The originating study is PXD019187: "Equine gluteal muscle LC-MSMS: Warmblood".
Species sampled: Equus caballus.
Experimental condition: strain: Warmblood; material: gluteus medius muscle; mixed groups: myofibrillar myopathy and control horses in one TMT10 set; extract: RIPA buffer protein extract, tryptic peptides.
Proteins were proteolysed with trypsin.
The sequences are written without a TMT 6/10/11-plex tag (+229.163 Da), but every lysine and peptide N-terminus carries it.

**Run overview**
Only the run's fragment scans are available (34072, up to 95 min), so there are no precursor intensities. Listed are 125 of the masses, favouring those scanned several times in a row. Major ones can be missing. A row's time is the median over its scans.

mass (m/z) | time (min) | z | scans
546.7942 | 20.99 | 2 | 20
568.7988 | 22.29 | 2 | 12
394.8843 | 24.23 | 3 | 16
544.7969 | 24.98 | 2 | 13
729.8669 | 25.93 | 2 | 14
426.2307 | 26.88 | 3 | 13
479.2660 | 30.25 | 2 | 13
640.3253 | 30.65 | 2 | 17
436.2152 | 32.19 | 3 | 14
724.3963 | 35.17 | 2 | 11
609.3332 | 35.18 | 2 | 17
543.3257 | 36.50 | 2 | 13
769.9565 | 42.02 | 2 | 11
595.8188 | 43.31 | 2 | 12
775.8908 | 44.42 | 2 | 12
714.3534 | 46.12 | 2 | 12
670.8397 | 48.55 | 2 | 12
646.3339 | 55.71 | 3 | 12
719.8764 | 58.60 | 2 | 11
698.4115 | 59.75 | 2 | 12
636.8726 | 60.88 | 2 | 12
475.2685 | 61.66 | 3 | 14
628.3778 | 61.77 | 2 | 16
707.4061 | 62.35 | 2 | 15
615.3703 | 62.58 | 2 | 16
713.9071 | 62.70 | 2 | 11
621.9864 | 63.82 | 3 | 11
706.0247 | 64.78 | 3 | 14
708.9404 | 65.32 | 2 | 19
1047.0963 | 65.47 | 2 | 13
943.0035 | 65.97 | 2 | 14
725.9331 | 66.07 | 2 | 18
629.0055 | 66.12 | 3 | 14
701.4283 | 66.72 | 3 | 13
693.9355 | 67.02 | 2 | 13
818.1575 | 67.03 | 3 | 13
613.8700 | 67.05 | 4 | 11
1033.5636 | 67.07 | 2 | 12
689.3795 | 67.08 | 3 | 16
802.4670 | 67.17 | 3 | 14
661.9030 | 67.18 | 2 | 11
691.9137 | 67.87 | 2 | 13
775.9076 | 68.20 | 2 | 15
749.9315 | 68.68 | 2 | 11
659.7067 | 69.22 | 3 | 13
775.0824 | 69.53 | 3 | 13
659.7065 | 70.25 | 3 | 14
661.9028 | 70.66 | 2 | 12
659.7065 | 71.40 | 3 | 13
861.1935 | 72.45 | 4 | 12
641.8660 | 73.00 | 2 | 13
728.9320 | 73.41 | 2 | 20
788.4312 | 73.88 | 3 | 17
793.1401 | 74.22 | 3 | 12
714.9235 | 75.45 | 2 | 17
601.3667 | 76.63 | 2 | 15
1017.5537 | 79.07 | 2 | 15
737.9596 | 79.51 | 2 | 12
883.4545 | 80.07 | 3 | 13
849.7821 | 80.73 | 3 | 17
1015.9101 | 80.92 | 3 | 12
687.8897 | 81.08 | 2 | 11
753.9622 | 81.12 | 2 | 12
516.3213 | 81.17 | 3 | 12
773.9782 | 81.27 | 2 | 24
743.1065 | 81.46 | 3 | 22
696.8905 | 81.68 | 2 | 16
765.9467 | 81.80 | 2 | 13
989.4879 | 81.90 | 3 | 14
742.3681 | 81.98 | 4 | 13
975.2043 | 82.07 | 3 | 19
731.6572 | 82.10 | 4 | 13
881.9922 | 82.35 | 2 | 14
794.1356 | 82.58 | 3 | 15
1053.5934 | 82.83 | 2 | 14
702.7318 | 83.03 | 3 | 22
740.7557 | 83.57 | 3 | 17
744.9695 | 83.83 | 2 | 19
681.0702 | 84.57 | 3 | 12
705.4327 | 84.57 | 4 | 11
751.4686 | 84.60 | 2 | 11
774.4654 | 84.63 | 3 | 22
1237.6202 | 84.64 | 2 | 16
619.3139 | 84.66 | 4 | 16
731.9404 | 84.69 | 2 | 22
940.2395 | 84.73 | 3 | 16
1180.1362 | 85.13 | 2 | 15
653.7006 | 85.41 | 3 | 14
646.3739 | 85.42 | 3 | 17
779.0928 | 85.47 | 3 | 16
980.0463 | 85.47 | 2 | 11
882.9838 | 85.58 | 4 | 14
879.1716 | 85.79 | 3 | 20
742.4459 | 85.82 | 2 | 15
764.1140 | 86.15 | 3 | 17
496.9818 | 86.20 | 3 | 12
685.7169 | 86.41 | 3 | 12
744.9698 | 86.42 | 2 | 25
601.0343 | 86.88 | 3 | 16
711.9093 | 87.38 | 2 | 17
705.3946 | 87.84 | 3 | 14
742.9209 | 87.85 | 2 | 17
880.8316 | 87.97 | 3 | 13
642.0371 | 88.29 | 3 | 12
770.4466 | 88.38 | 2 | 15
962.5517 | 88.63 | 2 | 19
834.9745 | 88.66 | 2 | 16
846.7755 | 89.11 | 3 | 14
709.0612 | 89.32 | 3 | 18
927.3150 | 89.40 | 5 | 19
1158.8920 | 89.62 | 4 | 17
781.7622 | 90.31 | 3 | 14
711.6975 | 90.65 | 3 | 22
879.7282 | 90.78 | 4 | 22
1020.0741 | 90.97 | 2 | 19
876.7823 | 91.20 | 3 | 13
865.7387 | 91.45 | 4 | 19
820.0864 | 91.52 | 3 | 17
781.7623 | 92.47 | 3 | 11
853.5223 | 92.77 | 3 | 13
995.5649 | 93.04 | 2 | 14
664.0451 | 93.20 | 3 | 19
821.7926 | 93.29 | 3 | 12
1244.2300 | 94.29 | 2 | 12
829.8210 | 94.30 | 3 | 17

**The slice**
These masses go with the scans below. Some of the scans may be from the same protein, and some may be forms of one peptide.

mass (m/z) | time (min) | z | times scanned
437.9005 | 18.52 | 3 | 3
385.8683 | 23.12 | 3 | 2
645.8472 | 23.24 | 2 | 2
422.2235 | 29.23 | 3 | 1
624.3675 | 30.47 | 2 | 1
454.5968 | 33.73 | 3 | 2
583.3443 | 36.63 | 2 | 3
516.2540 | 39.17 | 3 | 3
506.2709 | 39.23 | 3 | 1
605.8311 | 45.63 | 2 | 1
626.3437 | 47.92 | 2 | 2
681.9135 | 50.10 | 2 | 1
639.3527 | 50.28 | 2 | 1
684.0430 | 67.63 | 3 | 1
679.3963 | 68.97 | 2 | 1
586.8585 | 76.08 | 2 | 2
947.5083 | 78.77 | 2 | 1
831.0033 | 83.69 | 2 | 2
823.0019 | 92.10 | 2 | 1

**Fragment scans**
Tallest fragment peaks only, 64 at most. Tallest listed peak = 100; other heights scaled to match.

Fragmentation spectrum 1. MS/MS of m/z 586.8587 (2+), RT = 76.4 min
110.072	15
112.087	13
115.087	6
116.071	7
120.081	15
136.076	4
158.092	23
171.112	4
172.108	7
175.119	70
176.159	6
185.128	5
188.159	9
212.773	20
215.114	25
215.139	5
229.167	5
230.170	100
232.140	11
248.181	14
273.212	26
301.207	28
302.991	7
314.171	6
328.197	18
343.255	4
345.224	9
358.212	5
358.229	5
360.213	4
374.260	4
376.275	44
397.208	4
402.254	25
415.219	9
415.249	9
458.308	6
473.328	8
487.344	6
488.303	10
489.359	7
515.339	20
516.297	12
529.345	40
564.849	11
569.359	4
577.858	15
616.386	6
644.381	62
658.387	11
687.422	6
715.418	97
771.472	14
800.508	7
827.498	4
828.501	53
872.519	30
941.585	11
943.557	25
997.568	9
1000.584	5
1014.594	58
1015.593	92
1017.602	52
Likeliest peptide: ATLEALLGR
Posterior probability: 99%
Assigned peaks:
112.087 → imm R-17
158.092 → y1-17
171.112 → int LG
175.119 → y1
185.128 → int AL
215.114 → y2-17
215.139 → int TL
230.170 → tag ion
232.140 → y2
273.212 → a1
301.207 → b1
314.171 → int LEA
328.197 → y3-17
345.224 → y3
374.260 → a2
402.254 → b2
415.219 → int TLEA
458.308 → y4
487.344 → a3
515.339 → b3
529.345 → y5
577.858 → prec-18^2+
616.386 → a4
644.381 → b4
658.387 → y6
687.422 → a5
715.418 → b5
771.472 → y7
800.508 → a6
828.501 → b6
872.519 → y8
941.585 → b7

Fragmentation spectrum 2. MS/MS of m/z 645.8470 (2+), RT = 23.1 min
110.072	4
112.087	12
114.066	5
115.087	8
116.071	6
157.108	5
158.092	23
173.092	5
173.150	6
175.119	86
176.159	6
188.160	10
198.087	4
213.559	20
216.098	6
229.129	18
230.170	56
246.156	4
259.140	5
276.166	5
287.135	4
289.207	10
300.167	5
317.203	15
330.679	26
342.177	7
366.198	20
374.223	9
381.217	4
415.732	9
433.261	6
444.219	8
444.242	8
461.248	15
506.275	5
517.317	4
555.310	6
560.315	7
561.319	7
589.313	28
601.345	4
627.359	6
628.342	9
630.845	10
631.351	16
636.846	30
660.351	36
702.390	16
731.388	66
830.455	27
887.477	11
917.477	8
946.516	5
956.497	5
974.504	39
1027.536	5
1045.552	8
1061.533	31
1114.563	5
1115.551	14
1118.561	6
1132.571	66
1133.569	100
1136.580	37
Likeliest peptide: SGSQAAVGSAAR
Posterior probability: 99%
Assigned peaks:
112.087 → imm R-17
157.108 → y1-18
158.092 → y1-17
175.119 → y1
198.087 → int SQ-18
216.098 → int SQ
229.129 → y2-17
230.170 → tag ion
246.156 → y2
287.135 → int SQA
289.207 → a1
300.167 → y3-17
317.203 → b1
374.223 → b2
415.732 → y9^2+
433.261 → a3
444.219 → y5-17
560.315 → y6
561.319 → a4
589.313 → b4
631.351 → y7
636.846 → prec-18^2+
660.351 → b5
702.390 → y8
731.388 → b6
830.455 → b7
887.477 → b8
917.477 → y10
946.516 → a9
956.497 → b9-18
974.504 → b9
1027.536 → b10-18
1045.552 → b10

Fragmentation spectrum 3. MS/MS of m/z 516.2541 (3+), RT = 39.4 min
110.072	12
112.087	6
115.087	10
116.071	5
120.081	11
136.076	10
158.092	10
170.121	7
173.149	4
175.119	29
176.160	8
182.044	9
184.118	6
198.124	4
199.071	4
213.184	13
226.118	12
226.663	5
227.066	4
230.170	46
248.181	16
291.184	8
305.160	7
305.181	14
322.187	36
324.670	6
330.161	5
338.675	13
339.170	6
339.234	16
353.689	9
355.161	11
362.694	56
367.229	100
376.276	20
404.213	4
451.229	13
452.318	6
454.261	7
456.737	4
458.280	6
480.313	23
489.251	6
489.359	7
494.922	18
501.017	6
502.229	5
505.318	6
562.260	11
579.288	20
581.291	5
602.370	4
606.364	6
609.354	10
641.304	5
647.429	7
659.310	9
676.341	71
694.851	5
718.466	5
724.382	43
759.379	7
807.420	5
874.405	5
Likeliest peptide: HIEDM[Oxidation]PQEFR
Posterior probability: 99%
Assigned peaks:
110.072 → imm H
112.087 → imm R-17
120.081 → imm F
158.092 → y1-17
175.119 → y1
184.118 → b1^2+
226.118 → y3^2+
230.170 → tag ion
305.160 → y2-17
305.181 → b3^2+
322.187 → y2
330.161 → y5-17^2+
338.675 → y5^2+
339.234 → a1
353.689 → b4-18^2+
355.161 → int PQE
362.694 → b4^2+
367.229 → b1
451.229 → y3
452.318 → a2
480.313 → b2
494.922 → prec-64^3+
502.229 → int PQEF
562.260 → y4-17
579.288 → y4
609.354 → b3
659.310 → y5-17
676.341 → y5
724.382 → b4
759.379 → y6-64
807.420 → b5-64
874.405 → y7-64

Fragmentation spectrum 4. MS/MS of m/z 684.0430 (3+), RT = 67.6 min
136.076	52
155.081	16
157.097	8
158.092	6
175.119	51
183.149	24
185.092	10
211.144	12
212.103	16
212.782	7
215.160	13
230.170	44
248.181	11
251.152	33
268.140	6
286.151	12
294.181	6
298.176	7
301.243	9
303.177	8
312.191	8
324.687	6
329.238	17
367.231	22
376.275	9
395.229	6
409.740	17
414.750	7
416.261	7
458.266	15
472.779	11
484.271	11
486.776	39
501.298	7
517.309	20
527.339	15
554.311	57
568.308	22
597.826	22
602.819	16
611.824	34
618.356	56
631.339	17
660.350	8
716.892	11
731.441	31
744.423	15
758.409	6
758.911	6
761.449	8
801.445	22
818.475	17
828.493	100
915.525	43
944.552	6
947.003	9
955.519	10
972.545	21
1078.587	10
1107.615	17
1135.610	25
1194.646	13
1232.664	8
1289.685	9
Likeliest peptide: RDFLGPGYSPLTTIQR
Posterior probability: 99%
Assigned peaks:
136.076 → imm Y
155.081 → int GP
157.097 → int SP-28
158.092 → y1-17
175.119 → y1
183.149 → int PL-28
185.092 → int SP
211.144 → int PL
212.103 → int GPG
230.170 → tag ion
251.152 → b2^2+
286.151 → y2-17
294.181 → int PLT-18
298.176 → int SPL
303.177 → y2
312.191 → int PLT
324.687 → b3^2+
409.740 → b5^2+
414.750 → y7^2+
416.261 → y3
458.266 → b6^2+
484.271 → b2-17
486.776 → b7^2+
501.298 → b2
517.309 → y4
568.308 → b8^2+
602.819 → b9-18^2+
611.824 → b9^2+
618.356 → y5
631.339 → b3-17
660.350 → b10^2+
716.892 → b11^2+
731.441 → y6
744.423 → b4-17
758.409 → b12-18^2+
758.911 → b12-18^2+ isotope
761.449 → b4
801.445 → b5-17
818.475 → b5
828.493 → y7
915.525 → b6
944.552 → a7
955.519 → b7-17
972.545 → b7
1078.587 → y9
1107.615 → a8
1135.610 → b8
1232.664 → y11
1289.685 → y12

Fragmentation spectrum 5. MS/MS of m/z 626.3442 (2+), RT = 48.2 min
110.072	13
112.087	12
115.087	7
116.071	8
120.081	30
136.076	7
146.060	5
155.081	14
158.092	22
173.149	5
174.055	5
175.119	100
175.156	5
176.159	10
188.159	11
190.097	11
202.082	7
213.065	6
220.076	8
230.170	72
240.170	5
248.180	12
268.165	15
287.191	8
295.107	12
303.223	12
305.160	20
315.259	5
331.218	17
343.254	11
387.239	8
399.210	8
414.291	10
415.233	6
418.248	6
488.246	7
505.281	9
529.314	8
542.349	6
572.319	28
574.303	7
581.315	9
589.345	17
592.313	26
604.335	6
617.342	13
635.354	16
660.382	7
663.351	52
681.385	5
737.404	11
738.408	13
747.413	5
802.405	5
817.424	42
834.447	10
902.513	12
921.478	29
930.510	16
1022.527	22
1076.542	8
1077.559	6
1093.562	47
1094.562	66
Likeliest peptide: TSSSAPGLFR
Posterior probability: 99%
Assigned peaks:
112.087 → imm R-17
120.081 → imm F
155.081 → int PG
158.092 → y1-17
175.119 → y1
230.170 → tag ion
268.165 → int PGL
303.223 → a1
305.160 → y2-17
331.218 → b1
415.233 → int PGLF
418.248 → b2
505.281 → b3
572.319 → y5-17
574.303 → b4-18
589.345 → y5
592.313 → b4
617.342 → prec-18^2+
635.354 → a5
660.382 → y6
663.351 → b5
747.413 → y7
817.424 → b7
834.447 → y8
902.513 → a8
921.478 → y9
930.510 → b8

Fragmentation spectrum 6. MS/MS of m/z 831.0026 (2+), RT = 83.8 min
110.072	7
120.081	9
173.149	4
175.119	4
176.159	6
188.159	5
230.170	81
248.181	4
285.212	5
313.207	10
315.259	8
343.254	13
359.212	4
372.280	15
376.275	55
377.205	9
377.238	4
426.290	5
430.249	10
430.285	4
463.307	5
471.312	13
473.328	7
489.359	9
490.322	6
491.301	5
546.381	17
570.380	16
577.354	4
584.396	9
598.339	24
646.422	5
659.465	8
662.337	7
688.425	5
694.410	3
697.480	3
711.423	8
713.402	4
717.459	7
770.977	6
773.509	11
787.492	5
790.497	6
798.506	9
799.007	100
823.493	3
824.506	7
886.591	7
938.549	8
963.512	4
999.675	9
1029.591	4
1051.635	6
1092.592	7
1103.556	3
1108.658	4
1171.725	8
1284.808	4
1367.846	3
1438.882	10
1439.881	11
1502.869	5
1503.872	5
Likeliest peptide: M[Oxidation]IGDIINLGLK
Posterior probability: 99%
Assigned peaks:
230.170 → tag ion
376.275 → y1
377.205 → b1
426.290 → b2-64
489.359 → y2
546.381 → y3
577.354 → y9-18^2+
598.339 → b4-64
659.465 → y4
662.337 → b4
711.423 → b5-64
773.509 → y5
799.007 → prec-64^2+
824.506 → b6-64
886.591 → y6
938.549 → b7-64
999.675 → y7
1051.635 → b8-64
1108.658 → b9-64
1171.725 → y9
1284.808 → y10

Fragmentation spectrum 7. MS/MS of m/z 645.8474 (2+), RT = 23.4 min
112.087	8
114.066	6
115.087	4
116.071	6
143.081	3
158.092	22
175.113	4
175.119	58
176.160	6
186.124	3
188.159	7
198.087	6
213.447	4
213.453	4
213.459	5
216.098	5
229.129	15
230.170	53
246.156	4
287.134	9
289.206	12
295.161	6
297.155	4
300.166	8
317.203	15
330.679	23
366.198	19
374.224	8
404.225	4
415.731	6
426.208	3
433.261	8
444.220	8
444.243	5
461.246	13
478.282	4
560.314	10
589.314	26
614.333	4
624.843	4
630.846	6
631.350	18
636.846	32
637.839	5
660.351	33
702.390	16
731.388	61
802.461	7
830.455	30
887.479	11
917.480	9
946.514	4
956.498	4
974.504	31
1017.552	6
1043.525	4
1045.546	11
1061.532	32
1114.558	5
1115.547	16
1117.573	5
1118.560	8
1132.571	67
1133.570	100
Same precursor as scan 2 and at about the same time. Recurring here: that scan's b10, y1, y2, y6, y7, y8, y9^2+ and y10.
Likeliest peptide: SGSQAAVGSAAR
Posterior probability: 99%
Assigned peaks:
112.087 → imm R-17
115.087 → int AA-28
143.081 → int AA
158.092 → y1-17
175.119 → y1
198.087 → int SQ-18
216.098 → int SQ
229.129 → y2-17
230.170 → tag ion
246.156 → y2
287.134 → int SQA
289.206 → a1
300.166 → y3-17
317.203 → b1
374.224 → b2
404.225 → y4
415.731 → y9^2+
433.261 → a3
444.220 → y5-17
461.246 → y5
560.314 → y6
589.314 → b4
631.350 → y7
636.846 → prec-18^2+
660.351 → b5
702.390 → y8
731.388 → b6
802.461 → a7
830.455 → b7
887.479 → b8
917.480 → y10
946.514 → a9
956.498 → b9-18
974.504 → b9
1017.552 → a10
1045.546 → b10

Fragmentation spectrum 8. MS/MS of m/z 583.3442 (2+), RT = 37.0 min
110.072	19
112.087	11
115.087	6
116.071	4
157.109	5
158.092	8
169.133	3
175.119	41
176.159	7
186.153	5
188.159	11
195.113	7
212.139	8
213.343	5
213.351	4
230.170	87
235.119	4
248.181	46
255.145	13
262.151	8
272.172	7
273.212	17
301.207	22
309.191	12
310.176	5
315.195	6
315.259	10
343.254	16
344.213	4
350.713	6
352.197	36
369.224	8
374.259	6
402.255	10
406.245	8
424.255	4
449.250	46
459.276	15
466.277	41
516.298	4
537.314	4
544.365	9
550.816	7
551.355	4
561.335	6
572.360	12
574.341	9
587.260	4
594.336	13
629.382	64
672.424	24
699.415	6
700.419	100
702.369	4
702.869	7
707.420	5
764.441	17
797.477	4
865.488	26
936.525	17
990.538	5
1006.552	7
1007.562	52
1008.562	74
Likeliest peptide: ATGLGAPPPR
Posterior probability: 99%
Assigned peaks:
112.087 → imm R-17
157.109 → y1-18
158.092 → y1-17
175.119 → y1
195.113 → int PP
230.170 → tag ion
255.145 → y2-17
272.172 → y2
273.212 → a1
301.207 → b1
352.197 → y3-17
369.224 → y3
374.259 → a2
402.255 → b2
449.250 → y4-17
459.276 → b3
466.277 → y4
537.314 → y5
544.365 → a4
572.360 → b4
574.341 → prec-18^2+
594.336 → y6
629.382 → b5
672.424 → a6
700.419 → b6
707.420 → y7
764.441 → y8
797.477 → b7
865.488 → y9

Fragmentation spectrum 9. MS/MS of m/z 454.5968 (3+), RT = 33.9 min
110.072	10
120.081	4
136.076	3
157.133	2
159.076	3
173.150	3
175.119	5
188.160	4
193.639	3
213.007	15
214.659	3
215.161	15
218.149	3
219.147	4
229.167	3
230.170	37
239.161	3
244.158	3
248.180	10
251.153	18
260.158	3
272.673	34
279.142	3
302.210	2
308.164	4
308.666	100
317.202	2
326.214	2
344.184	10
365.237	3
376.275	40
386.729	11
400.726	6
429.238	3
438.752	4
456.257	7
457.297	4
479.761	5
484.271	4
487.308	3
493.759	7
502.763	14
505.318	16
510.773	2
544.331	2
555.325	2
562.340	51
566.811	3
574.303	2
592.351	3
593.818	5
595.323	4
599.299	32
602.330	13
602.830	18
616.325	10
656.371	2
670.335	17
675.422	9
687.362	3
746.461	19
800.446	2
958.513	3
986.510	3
Likeliest peptide: RDDALGEK
Posterior probability: 99%
Assigned peaks:
193.639 → b1^2+
230.170 → tag ion
244.158 → y2-18^2+
251.153 → b2^2+
308.666 → b3^2+
344.184 → b4^2+
376.275 → y1
400.726 → b5^2+
429.238 → b6^2+
484.271 → b2-17
487.308 → y2-18
493.759 → b7^2+
505.318 → y2
544.331 → y3-18
562.340 → y3
599.299 → b3-17
616.325 → b3
670.335 → b4-17
675.422 → y4
687.362 → b4
746.461 → y5
800.446 → b5
958.513 → a7
986.510 → b7

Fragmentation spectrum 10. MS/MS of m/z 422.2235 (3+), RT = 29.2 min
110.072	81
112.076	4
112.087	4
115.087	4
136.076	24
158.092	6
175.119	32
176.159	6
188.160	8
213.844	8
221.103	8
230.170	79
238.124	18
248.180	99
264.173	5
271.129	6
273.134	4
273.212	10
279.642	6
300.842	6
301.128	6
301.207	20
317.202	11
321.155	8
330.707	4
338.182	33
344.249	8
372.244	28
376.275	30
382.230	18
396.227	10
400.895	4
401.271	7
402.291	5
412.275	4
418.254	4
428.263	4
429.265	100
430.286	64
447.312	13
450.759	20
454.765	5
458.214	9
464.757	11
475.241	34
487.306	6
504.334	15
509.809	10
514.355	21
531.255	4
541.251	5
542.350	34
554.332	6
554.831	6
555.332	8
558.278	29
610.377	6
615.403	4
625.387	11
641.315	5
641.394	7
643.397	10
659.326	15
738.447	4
Likeliest peptide: AAGLTM[Oxidation]HYR
Posterior probability: 99%
Assigned peaks:
110.072 → imm H
112.087 → imm R-17
136.076 → imm Y
158.092 → y1-17
175.119 → y1
230.170 → tag ion
238.124 → y3^2+
273.134 → int HY-28
273.212 → a1
301.128 → int HY
301.207 → b1
321.155 → y2-17
338.182 → y2
344.249 → a2
372.244 → b2
400.895 → prec-64^3+
401.271 → a3
429.265 → b3
458.214 → y3-17
475.241 → y3
514.355 → a4
542.350 → b4
558.278 → y4-64
615.403 → a5
625.387 → b5-18
643.397 → b5
659.326 → y5-64

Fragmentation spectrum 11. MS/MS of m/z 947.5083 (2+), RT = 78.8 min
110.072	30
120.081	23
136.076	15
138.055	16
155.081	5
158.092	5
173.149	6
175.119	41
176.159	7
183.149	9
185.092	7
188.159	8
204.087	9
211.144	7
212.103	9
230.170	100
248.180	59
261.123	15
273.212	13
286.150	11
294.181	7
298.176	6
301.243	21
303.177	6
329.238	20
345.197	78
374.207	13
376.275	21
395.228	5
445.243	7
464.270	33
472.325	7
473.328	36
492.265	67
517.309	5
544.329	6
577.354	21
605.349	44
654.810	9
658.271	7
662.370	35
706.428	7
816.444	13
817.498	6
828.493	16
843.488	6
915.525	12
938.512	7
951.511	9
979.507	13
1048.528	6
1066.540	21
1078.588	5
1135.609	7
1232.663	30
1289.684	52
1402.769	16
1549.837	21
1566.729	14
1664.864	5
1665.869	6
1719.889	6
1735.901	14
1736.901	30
Compared with scan 4, this peptide measures about 156.11 Da lighter. Shared peaks include that scan's y1, y2, y4, y7, y9, y11 and y12. Moved by the same mass: scan 4's b2 to 345.197 (b1 here), b4 to 605.349 (b3 here), b5 to 662.370 (b4 here), b7 to 816.444 (b6 here), b8 to 979.507 (b7 here).
Likeliest peptide: DFLGPGYSPLTTIQR
Posterior probability: 99%
Assigned peaks:
120.081 → imm F
136.076 → imm Y
155.081 → int GP
158.092 → y1-17
175.119 → y1
183.149 → int PL-28
185.092 → int SP
211.144 → int PL
212.103 → int GPG
230.170 → tag ion
286.150 → y2-17
298.176 → int SPL
303.177 → y2
345.197 → b1
464.270 → a2
492.265 → b2
517.309 → y4
577.354 → a3
605.349 → b3
662.370 → b4
816.444 → b6
828.493 → y7
915.525 → y8
938.512 → prec-18^2+
951.511 → a7
979.507 → b7
1048.528 → b8-18
1066.540 → b8
1078.588 → y9
1135.609 → y10
1232.663 → y11
1289.684 → y12
1402.769 → y13
1549.837 → y14

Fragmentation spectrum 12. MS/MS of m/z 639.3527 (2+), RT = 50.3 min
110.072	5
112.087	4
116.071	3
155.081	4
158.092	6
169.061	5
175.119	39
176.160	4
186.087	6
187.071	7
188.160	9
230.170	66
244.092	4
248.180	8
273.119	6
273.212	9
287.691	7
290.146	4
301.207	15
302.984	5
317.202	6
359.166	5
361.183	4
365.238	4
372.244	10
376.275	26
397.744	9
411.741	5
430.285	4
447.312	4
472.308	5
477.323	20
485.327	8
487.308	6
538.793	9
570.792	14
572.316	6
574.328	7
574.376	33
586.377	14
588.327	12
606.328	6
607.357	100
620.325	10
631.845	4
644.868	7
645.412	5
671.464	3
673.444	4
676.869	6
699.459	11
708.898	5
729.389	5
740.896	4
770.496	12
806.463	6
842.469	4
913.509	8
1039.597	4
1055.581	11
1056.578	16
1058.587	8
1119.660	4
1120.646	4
Likeliest peptide: AALTLAM[Oxidation]ADR
Posterior probability: 99%
Assigned peaks:
112.087 → imm R-17
158.092 → y1-17
175.119 → y1
230.170 → tag ion
273.119 → y2-17
273.212 → a1
290.146 → y2
301.207 → b1
361.183 → y3
372.244 → b2
485.327 → b3
586.377 → b4
607.357 → prec-64^2+
671.464 → a5
699.459 → b5
729.389 → y7-64
770.496 → b6
842.469 → y8-64
913.509 → y9-64
1039.597 → b9-64

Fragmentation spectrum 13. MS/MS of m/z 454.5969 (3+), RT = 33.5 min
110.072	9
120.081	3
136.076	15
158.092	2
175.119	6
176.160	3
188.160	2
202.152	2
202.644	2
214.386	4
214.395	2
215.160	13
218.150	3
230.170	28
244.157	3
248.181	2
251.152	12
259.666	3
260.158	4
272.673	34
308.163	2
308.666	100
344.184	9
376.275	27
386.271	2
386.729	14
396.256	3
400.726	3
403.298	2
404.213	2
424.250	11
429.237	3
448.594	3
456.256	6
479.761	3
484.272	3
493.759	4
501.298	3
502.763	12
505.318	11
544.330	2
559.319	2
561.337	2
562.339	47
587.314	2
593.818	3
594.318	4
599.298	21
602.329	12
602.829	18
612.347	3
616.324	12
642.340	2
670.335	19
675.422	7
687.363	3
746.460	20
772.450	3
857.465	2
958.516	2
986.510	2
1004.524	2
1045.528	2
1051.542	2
Same precursor as scan 9 and at about the same time. The peaks in common include scan 9's b6^2+, b7, b7^2+, y1, y2, y3, y4 and y5.
Likeliest peptide: RDDALGEK
Posterior probability: 99%
Assigned peaks:
230.170 → tag ion
244.157 → y2-18^2+
251.152 → b2^2+
308.666 → b3^2+
344.184 → b4^2+
376.275 → y1
386.271 → b1
400.726 → b5^2+
429.237 → b6^2+
448.594 → prec-18^3+
484.272 → b2-17
493.759 → b7^2+
501.298 → b2
505.318 → y2
544.330 → y3-18
562.339 → y3
599.298 → b3-17
616.324 → b3
670.335 → b4-17
675.422 → y4
687.363 → b4
746.460 → y5
857.465 → b6
958.516 → a7
986.510 → b7

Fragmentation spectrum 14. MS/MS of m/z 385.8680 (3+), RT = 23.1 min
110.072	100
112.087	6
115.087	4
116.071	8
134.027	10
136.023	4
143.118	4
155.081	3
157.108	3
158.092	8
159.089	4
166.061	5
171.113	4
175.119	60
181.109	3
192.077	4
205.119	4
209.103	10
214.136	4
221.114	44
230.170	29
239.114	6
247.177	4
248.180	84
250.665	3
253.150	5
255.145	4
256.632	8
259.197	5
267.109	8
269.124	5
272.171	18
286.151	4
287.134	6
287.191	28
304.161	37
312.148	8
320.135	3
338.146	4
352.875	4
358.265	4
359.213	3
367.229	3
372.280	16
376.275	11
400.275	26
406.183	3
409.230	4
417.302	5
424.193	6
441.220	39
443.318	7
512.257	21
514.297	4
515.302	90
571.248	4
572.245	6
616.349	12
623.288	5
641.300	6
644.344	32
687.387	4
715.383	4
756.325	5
Likeliest peptide: GLDEAHER
Posterior probability: 99%
Assigned peaks:
110.072 → imm H
112.087 → imm R-17
157.108 → y1-18
158.092 → y1-17
175.119 → y1
181.109 → int AH-28
209.103 → int AH
221.114 → y3^2+
230.170 → tag ion
239.114 → int HE-28
256.632 → y4^2+
259.197 → a1
267.109 → int HE
286.151 → y2-18
287.134 → y2-17
287.191 → b1
304.161 → y2
312.148 → y5-18^2+
320.135 → int EAH-18
338.146 → int EAH
372.280 → a2
400.275 → b2
424.193 → y3-17
441.220 → y3
512.257 → y4
515.302 → b3
616.349 → a4
623.288 → y5-18
641.300 → y5
644.344 → b4
687.387 → a5
715.383 → b5
756.325 → y6

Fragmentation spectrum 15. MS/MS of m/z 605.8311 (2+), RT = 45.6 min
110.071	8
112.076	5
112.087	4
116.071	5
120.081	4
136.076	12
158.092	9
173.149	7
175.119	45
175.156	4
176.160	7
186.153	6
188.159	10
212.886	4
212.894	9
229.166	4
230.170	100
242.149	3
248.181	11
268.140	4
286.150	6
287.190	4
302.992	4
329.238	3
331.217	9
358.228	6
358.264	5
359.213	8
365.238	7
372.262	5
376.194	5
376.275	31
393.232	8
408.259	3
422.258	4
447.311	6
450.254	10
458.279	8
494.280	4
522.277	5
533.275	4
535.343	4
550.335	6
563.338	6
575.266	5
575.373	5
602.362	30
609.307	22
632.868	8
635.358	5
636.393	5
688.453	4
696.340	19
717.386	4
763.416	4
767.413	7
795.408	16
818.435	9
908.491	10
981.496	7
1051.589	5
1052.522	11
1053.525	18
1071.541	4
Likeliest peptide: YTDSVLQR
Posterior probability: 99%
Assigned peaks:
112.087 → imm R-17
136.076 → imm Y
158.092 → y1-17
175.119 → y1
230.170 → tag ion
286.150 → y2-17
365.238 → a1
393.232 → b1
494.280 → b2
602.362 → y5
609.307 → b3
696.340 → b4
717.386 → y6
767.413 → a5
795.408 → b5
818.435 → y7
908.491 → b6

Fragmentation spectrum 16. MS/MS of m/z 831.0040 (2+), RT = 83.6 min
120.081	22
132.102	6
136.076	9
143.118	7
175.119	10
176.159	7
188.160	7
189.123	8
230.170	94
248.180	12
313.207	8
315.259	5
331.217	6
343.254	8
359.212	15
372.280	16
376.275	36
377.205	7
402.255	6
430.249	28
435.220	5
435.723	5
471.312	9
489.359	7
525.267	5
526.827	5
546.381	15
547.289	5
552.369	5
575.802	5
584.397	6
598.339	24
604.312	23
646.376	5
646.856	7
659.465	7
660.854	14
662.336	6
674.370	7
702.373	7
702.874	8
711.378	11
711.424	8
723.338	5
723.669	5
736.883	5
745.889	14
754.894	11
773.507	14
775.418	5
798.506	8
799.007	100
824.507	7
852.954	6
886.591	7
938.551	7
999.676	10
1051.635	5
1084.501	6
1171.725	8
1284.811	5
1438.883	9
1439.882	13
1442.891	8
Same precursor as scan 6 and at about the same time. Shared peaks include that scan's y2, y3, y4, y5, y6, y7, y9 and y10.
Likeliest peptide: M[Oxidation]IGDIINLGLK
Posterior probability: 99%
Assigned peaks:
230.170 → tag ion
376.275 → y1
377.205 → b1
489.359 → y2
546.381 → y3
598.339 → b4-64
659.465 → y4
662.336 → b4
711.424 → b5-64
773.507 → y5
775.418 → b5
799.007 → prec-64^2+
824.507 → b6-64
886.591 → y6
938.551 → b7-64
999.676 → y7
1051.635 → b8-64
1171.725 → y9
1284.811 → y10

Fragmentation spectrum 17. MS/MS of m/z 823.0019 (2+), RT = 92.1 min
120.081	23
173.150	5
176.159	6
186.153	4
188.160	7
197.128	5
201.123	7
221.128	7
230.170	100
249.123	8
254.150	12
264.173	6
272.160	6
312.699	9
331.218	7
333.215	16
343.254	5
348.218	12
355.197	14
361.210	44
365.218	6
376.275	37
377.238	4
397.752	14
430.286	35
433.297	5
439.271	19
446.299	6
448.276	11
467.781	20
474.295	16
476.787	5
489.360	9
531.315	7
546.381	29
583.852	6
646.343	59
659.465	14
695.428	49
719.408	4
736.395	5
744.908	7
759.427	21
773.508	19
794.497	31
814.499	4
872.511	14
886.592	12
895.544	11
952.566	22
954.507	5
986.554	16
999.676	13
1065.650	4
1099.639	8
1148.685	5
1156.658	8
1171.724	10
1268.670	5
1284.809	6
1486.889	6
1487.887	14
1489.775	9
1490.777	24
Compared with scan 6, the neutral mass is about 16.00 Da lighter. Shared peaks include scan 6's y2, y3, y4, y5, y6, y7, y9 and y10. Shifted by that mass: scan 6's b1 to 361.210, b4 to 646.343.
Likeliest peptide: MIGDIINLGLK
Posterior probability: 99%
Assigned peaks:
230.170 → tag ion
333.215 → a1
361.210 → b1
376.275 → y1
446.299 → a2
474.295 → b2
489.360 → y2
531.315 → b3
546.381 → y3
646.343 → b4
659.465 → y4
759.427 → b5
773.508 → y5
814.499 → prec-17^2+
872.511 → b6
886.592 → y6
986.554 → b7
999.676 → y7
1099.639 → b8
1156.658 → b9
1171.724 → y9
1284.809 → y10

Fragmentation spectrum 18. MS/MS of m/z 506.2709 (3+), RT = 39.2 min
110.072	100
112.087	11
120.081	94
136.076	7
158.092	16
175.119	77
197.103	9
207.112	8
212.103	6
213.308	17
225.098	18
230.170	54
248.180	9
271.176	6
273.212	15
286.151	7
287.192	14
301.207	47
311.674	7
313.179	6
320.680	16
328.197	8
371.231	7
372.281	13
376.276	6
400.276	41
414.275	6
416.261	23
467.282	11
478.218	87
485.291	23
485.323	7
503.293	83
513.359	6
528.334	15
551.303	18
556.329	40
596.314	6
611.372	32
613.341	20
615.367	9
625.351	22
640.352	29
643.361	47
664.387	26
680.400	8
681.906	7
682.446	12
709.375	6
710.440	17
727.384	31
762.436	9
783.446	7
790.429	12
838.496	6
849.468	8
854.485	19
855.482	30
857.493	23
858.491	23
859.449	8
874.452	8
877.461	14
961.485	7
Likeliest peptide: APSASFSHSAGLR
Posterior probability: 99%
Assigned peaks:
110.072 → imm H
112.087 → imm R-17
120.081 → imm F
158.092 → y1-17
175.119 → y1
197.103 → int SH-28
225.098 → int SH
230.170 → tag ion
271.176 → y2-17
273.212 → a1
301.207 → b1
311.674 → y6-18^2+
320.680 → y6^2+
328.197 → y3-17
416.261 → y4
467.282 → b3-18
485.291 → b3
503.293 → y5
528.334 → a4
556.329 → b4
615.367 → a5
625.351 → b5-18
640.352 → y6
643.361 → b5
709.375 → y7-18
727.384 → y7
762.436 → a6
790.429 → b6
849.468 → a7
859.449 → b7-18
874.452 → y8
877.461 → b7
961.485 → y9

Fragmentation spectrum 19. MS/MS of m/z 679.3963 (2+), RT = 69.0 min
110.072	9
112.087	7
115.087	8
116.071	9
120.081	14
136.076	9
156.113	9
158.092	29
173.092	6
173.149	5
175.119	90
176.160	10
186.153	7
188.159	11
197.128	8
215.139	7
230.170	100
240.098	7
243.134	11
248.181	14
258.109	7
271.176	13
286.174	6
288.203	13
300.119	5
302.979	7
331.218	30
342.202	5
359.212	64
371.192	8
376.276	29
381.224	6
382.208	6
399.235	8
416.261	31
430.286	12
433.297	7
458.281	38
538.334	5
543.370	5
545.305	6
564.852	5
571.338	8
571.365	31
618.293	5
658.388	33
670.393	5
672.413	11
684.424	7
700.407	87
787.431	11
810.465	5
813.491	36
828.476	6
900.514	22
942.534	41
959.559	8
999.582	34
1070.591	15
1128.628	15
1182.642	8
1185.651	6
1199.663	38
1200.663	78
Likeliest peptide: EVLELEQLR
Posterior probability: 99%
Assigned peaks:
112.087 → imm R-17
158.092 → y1-17
175.119 → y1
215.139 → int LE-28
230.170 → tag ion
240.098 → int EQ-18
243.134 → int LE
258.109 → int EQ
271.176 → y2-17
288.203 → y2
331.218 → a1
342.202 → int VLE
359.212 → b1
371.192 → int LEQ
399.235 → y3-17
416.261 → y3
430.286 → a2
458.281 → b2
543.370 → a3
545.305 → y4
571.365 → b3
658.388 → y5
670.393 → prec-18^2+
672.413 → a4
700.407 → b4
787.431 → y6
813.491 → b5
900.514 → y7
942.534 → b6
999.582 → y8
1070.591 → b7

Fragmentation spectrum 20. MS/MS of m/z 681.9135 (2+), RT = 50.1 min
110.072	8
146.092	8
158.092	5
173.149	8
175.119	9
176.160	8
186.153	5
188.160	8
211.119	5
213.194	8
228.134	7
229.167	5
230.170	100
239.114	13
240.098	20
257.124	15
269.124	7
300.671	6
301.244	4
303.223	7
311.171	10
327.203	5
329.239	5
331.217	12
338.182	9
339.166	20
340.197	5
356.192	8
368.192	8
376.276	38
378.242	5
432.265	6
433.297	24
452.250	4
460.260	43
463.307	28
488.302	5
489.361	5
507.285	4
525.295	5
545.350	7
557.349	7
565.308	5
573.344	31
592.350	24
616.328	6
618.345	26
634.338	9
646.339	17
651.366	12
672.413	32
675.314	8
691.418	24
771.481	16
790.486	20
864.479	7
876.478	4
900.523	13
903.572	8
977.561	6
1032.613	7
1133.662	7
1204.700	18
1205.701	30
Likeliest peptide: TEIVVESK
Posterior probability: 99%
Assigned peaks:
230.170 → tag ion
303.223 → a1
331.217 → b1
376.276 → y1
432.265 → a2
460.260 → b2
463.307 → y2
545.350 → a3
573.344 → b3
592.350 → y3
672.413 → b4
691.418 → y4
771.481 → b5
790.486 → y5
900.523 → b6
903.572 → y6
1032.613 → y7

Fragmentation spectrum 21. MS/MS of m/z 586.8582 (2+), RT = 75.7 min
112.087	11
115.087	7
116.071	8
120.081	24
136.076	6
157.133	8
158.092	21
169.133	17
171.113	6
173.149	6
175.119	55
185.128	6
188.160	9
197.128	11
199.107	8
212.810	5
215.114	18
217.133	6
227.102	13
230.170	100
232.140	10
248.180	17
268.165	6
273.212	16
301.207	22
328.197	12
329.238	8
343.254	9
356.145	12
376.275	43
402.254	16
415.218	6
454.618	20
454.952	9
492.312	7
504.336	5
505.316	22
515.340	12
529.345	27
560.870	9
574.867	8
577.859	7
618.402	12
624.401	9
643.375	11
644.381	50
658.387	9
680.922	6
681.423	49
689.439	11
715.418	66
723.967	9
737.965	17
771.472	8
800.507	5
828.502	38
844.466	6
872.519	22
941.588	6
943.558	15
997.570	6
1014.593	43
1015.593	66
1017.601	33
The same precursor as scan 1. Recurring here: that scan's b6, b7, y1, y2, y5, y6, y7 and y8.
Likeliest peptide: ATLEALLGR
Posterior probability: 99%
Assigned peaks:
112.087 → imm R-17
158.092 → y1-17
175.119 → y1
215.114 → y2-17
230.170 → tag ion
232.140 → y2
273.212 → a1
301.207 → b1
328.197 → y3-17
402.254 → b2
415.218 → int TLEA
515.340 → b3
529.345 → y5
577.859 → prec-18^2+
644.381 → b4
658.387 → y6
715.418 → b5
771.472 → y7
800.507 → a6
828.502 → b6
872.519 → y8
941.588 → b7

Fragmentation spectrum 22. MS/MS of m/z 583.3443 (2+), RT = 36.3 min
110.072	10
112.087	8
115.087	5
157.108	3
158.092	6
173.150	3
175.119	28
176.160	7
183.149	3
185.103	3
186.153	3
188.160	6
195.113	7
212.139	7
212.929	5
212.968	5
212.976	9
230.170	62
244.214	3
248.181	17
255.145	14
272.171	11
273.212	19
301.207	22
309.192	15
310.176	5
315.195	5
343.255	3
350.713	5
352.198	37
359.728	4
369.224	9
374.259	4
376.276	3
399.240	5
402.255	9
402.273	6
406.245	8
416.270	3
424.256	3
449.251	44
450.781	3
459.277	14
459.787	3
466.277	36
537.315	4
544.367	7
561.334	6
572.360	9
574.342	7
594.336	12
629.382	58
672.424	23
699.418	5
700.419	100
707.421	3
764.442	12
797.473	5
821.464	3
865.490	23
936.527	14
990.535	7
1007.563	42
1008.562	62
The same precursor as scan 8. Recurring here: scan 8's y2, y3, y4, y5, y6, y7, y8 and y9.
Likeliest peptide: ATGLGAPPPR
Posterior probability: 99%
Assigned peaks:
112.087 → imm R-17
157.108 → y1-18
158.092 → y1-17
175.119 → y1
195.113 → int PP
230.170 → tag ion
255.145 → y2-17
272.171 → y2
273.212 → a1
301.207 → b1
352.198 → y3-17
369.224 → y3
374.259 → a2
402.255 → b2
449.251 → y4-17
459.277 → b3
466.277 → y4
537.315 → y5
544.367 → a4
572.360 → b4
574.342 → prec-18^2+
594.336 → y6
629.382 → b5
672.424 → a6
700.419 → b6
707.421 → y7
764.442 → y8
797.473 → b7
865.490 → y9

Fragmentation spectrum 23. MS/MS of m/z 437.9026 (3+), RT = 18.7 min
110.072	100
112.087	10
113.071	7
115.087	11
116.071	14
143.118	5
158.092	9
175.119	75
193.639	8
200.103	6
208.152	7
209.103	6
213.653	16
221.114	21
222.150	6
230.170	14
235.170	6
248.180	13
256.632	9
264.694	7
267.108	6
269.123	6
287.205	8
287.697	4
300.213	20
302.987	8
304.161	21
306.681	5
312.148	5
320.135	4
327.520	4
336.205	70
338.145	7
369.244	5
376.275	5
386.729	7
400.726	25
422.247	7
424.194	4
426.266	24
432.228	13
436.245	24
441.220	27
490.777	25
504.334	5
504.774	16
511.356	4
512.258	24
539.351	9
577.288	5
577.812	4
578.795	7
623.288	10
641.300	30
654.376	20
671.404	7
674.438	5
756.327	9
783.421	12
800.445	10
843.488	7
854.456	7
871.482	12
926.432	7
Relative to scan 14, this peptide measures about 156.10 Da heavier. Shared peaks include that scan's y1, y2, y3, y3^2+, y4, y4^2+, y5 and y6. Shifted by that mass: scan 14's b3 to 671.404 (b4 here), b4 to 800.445 (b5 here), b5 to 871.482 (b6 here).
Likeliest peptide: RGLDEAHER
Posterior probability: 99%
Assigned peaks:
110.072 → imm H
112.087 → imm R-17
158.092 → y1-17
175.119 → y1
193.639 → b1^2+
209.103 → int AH
221.114 → y3^2+
222.150 → b2^2+
230.170 → tag ion
256.632 → y4^2+
267.108 → int HE
304.161 → y2
312.148 → y5-18^2+
320.135 → int EAH-18
336.205 → b4^2+
338.145 → int EAH
400.726 → b5^2+
424.194 → y3-17
426.266 → b2-17
432.228 → prec-17^3+
436.245 → b6^2+
441.220 → y3
504.774 → b7^2+
512.258 → y4
539.351 → b3-17
623.288 → y5-18
641.300 → y5
654.376 → b4-17
671.404 → b4
756.327 → y6
783.421 → b5-17
800.445 → b5
843.488 → a6
854.456 → b6-17
871.482 → b6
926.432 → y8

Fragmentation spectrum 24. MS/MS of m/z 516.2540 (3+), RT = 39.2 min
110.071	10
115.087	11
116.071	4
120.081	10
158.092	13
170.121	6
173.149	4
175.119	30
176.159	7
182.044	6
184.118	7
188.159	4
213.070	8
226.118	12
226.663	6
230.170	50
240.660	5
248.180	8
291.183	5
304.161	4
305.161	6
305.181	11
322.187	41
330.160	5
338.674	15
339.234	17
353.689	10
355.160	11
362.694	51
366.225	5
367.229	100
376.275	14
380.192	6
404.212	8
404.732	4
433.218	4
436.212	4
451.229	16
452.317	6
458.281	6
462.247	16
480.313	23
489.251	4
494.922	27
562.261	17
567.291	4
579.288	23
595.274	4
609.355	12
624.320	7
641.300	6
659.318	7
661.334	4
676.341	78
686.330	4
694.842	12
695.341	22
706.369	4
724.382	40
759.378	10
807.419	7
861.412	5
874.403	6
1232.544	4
Same precursor as scan 3 and at about the same time. Shared peaks include scan 3's b4^2+, y1, y2, y3, y3^2+, y4, y5 and y5^2+.
Likeliest peptide: HIEDM[Oxidation]PQEFR
Posterior probability: 99%
Assigned peaks:
110.071 → imm H
120.081 → imm F
158.092 → y1-17
175.119 → y1
184.118 → b1^2+
226.118 → y3^2+
230.170 → tag ion
240.660 → b2^2+
305.161 → y2-17
305.181 → b3^2+
322.187 → y2
330.160 → y5-17^2+
338.674 → y5^2+
339.234 → a1
353.689 → b4-18^2+
355.160 → int PQE
362.694 → b4^2+
367.229 → b1
433.218 → y3-18
436.212 → b5^2+
451.229 → y3
452.317 → a2
480.313 → b2
494.922 → prec-64^3+
562.261 → y4-17
579.288 → y4
609.355 → b3
659.318 → y5-17
676.341 → y5
706.369 → b4-18
724.382 → b4
759.378 → y6-64
807.419 → b5-64
874.403 → y7-64

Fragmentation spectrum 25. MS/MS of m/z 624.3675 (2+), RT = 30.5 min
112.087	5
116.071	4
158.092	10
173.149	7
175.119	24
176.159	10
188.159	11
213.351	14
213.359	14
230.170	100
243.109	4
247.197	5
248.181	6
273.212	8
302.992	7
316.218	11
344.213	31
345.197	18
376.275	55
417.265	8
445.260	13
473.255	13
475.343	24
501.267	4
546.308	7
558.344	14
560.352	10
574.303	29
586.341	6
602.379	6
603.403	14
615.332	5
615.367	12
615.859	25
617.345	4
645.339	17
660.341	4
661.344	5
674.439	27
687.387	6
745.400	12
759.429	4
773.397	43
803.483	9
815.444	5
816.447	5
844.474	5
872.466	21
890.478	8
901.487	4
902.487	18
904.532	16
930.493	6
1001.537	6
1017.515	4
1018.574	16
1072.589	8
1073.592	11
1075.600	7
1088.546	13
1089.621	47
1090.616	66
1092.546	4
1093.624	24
Likeliest peptide: NTEAQVK
Posterior probability: 99%
Assigned peaks:
230.170 → tag ion
316.218 → a1
344.213 → b1
376.275 → y1
417.265 → a2
445.260 → b2
475.343 → y2
546.308 → a3
574.303 → b3
603.403 → y3
615.367 → prec-18^2+
615.859 → prec-17^2+
617.345 → a4
645.339 → b4
674.439 → y4
745.400 → a5
773.397 → b5
803.483 → y5
844.474 → a6
872.466 → b6
904.532 → y6
Apparently also in the isolation window: DQITAGNAAR, charge 2, m/z 623.34; its peaks: y1 175.119, b2 473.255, b3 586.341, y7 660.341, b4 687.387, b6 815.444, y9 901.487

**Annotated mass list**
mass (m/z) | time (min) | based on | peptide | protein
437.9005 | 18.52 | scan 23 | RGLDEAHER | SYNM
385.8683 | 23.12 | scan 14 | GLDEAHER | SYNM
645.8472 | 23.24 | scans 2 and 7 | SGSQAAVGSAAR | SYNM
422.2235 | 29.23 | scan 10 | AAGLTM[Oxidation]HYR | SYNM
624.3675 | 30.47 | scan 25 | NTEAQVK | SYNM
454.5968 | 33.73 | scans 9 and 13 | RDDALGEK | SYNM
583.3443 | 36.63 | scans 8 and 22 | ATGLGAPPPR | SYNM
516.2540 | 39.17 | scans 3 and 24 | HIEDM[Oxidation]PQEFR | SYNM
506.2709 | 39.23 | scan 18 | APSASFSHSAGLR | SYNM
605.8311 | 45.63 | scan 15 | YTDSVLQR | SYNM
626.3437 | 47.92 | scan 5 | TSSSAPGLFR | SYNM
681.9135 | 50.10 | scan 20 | TEIVVESK | SYNM
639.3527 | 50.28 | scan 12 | AALTLAM[Oxidation]ADR | SYNM
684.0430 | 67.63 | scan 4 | RDFLGPGYSPLTTIQR | SYNM
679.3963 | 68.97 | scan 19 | EVLELEQLR | SYNM
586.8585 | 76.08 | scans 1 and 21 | ATLEALLGR | SYNM
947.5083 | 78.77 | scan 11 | DFLGPGYSPLTTIQR | SYNM
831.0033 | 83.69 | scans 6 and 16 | M[Oxidation]IGDIINLGLK | SYNM
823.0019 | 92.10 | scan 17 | MIGDIINLGLK | SYNM

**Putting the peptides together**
- Scans 1, 2, 3, 4, 5, 6, 7, 8, 9, 10, 11, 12, 13, 14, 15, 16, 17, 18, 19, 20, 21, 22, 23, 24 and 25: 18 peptides of Synemin (SYNM, A0A9L0S1K2). These scans cover residues 128-136, 142-150, 159-167, 170-179, 240-248, 281-290, 329-338, 344-351, 363-375, 382-409, 425-441, 683-690, 725-735 and 879-886 of its 1568 residues.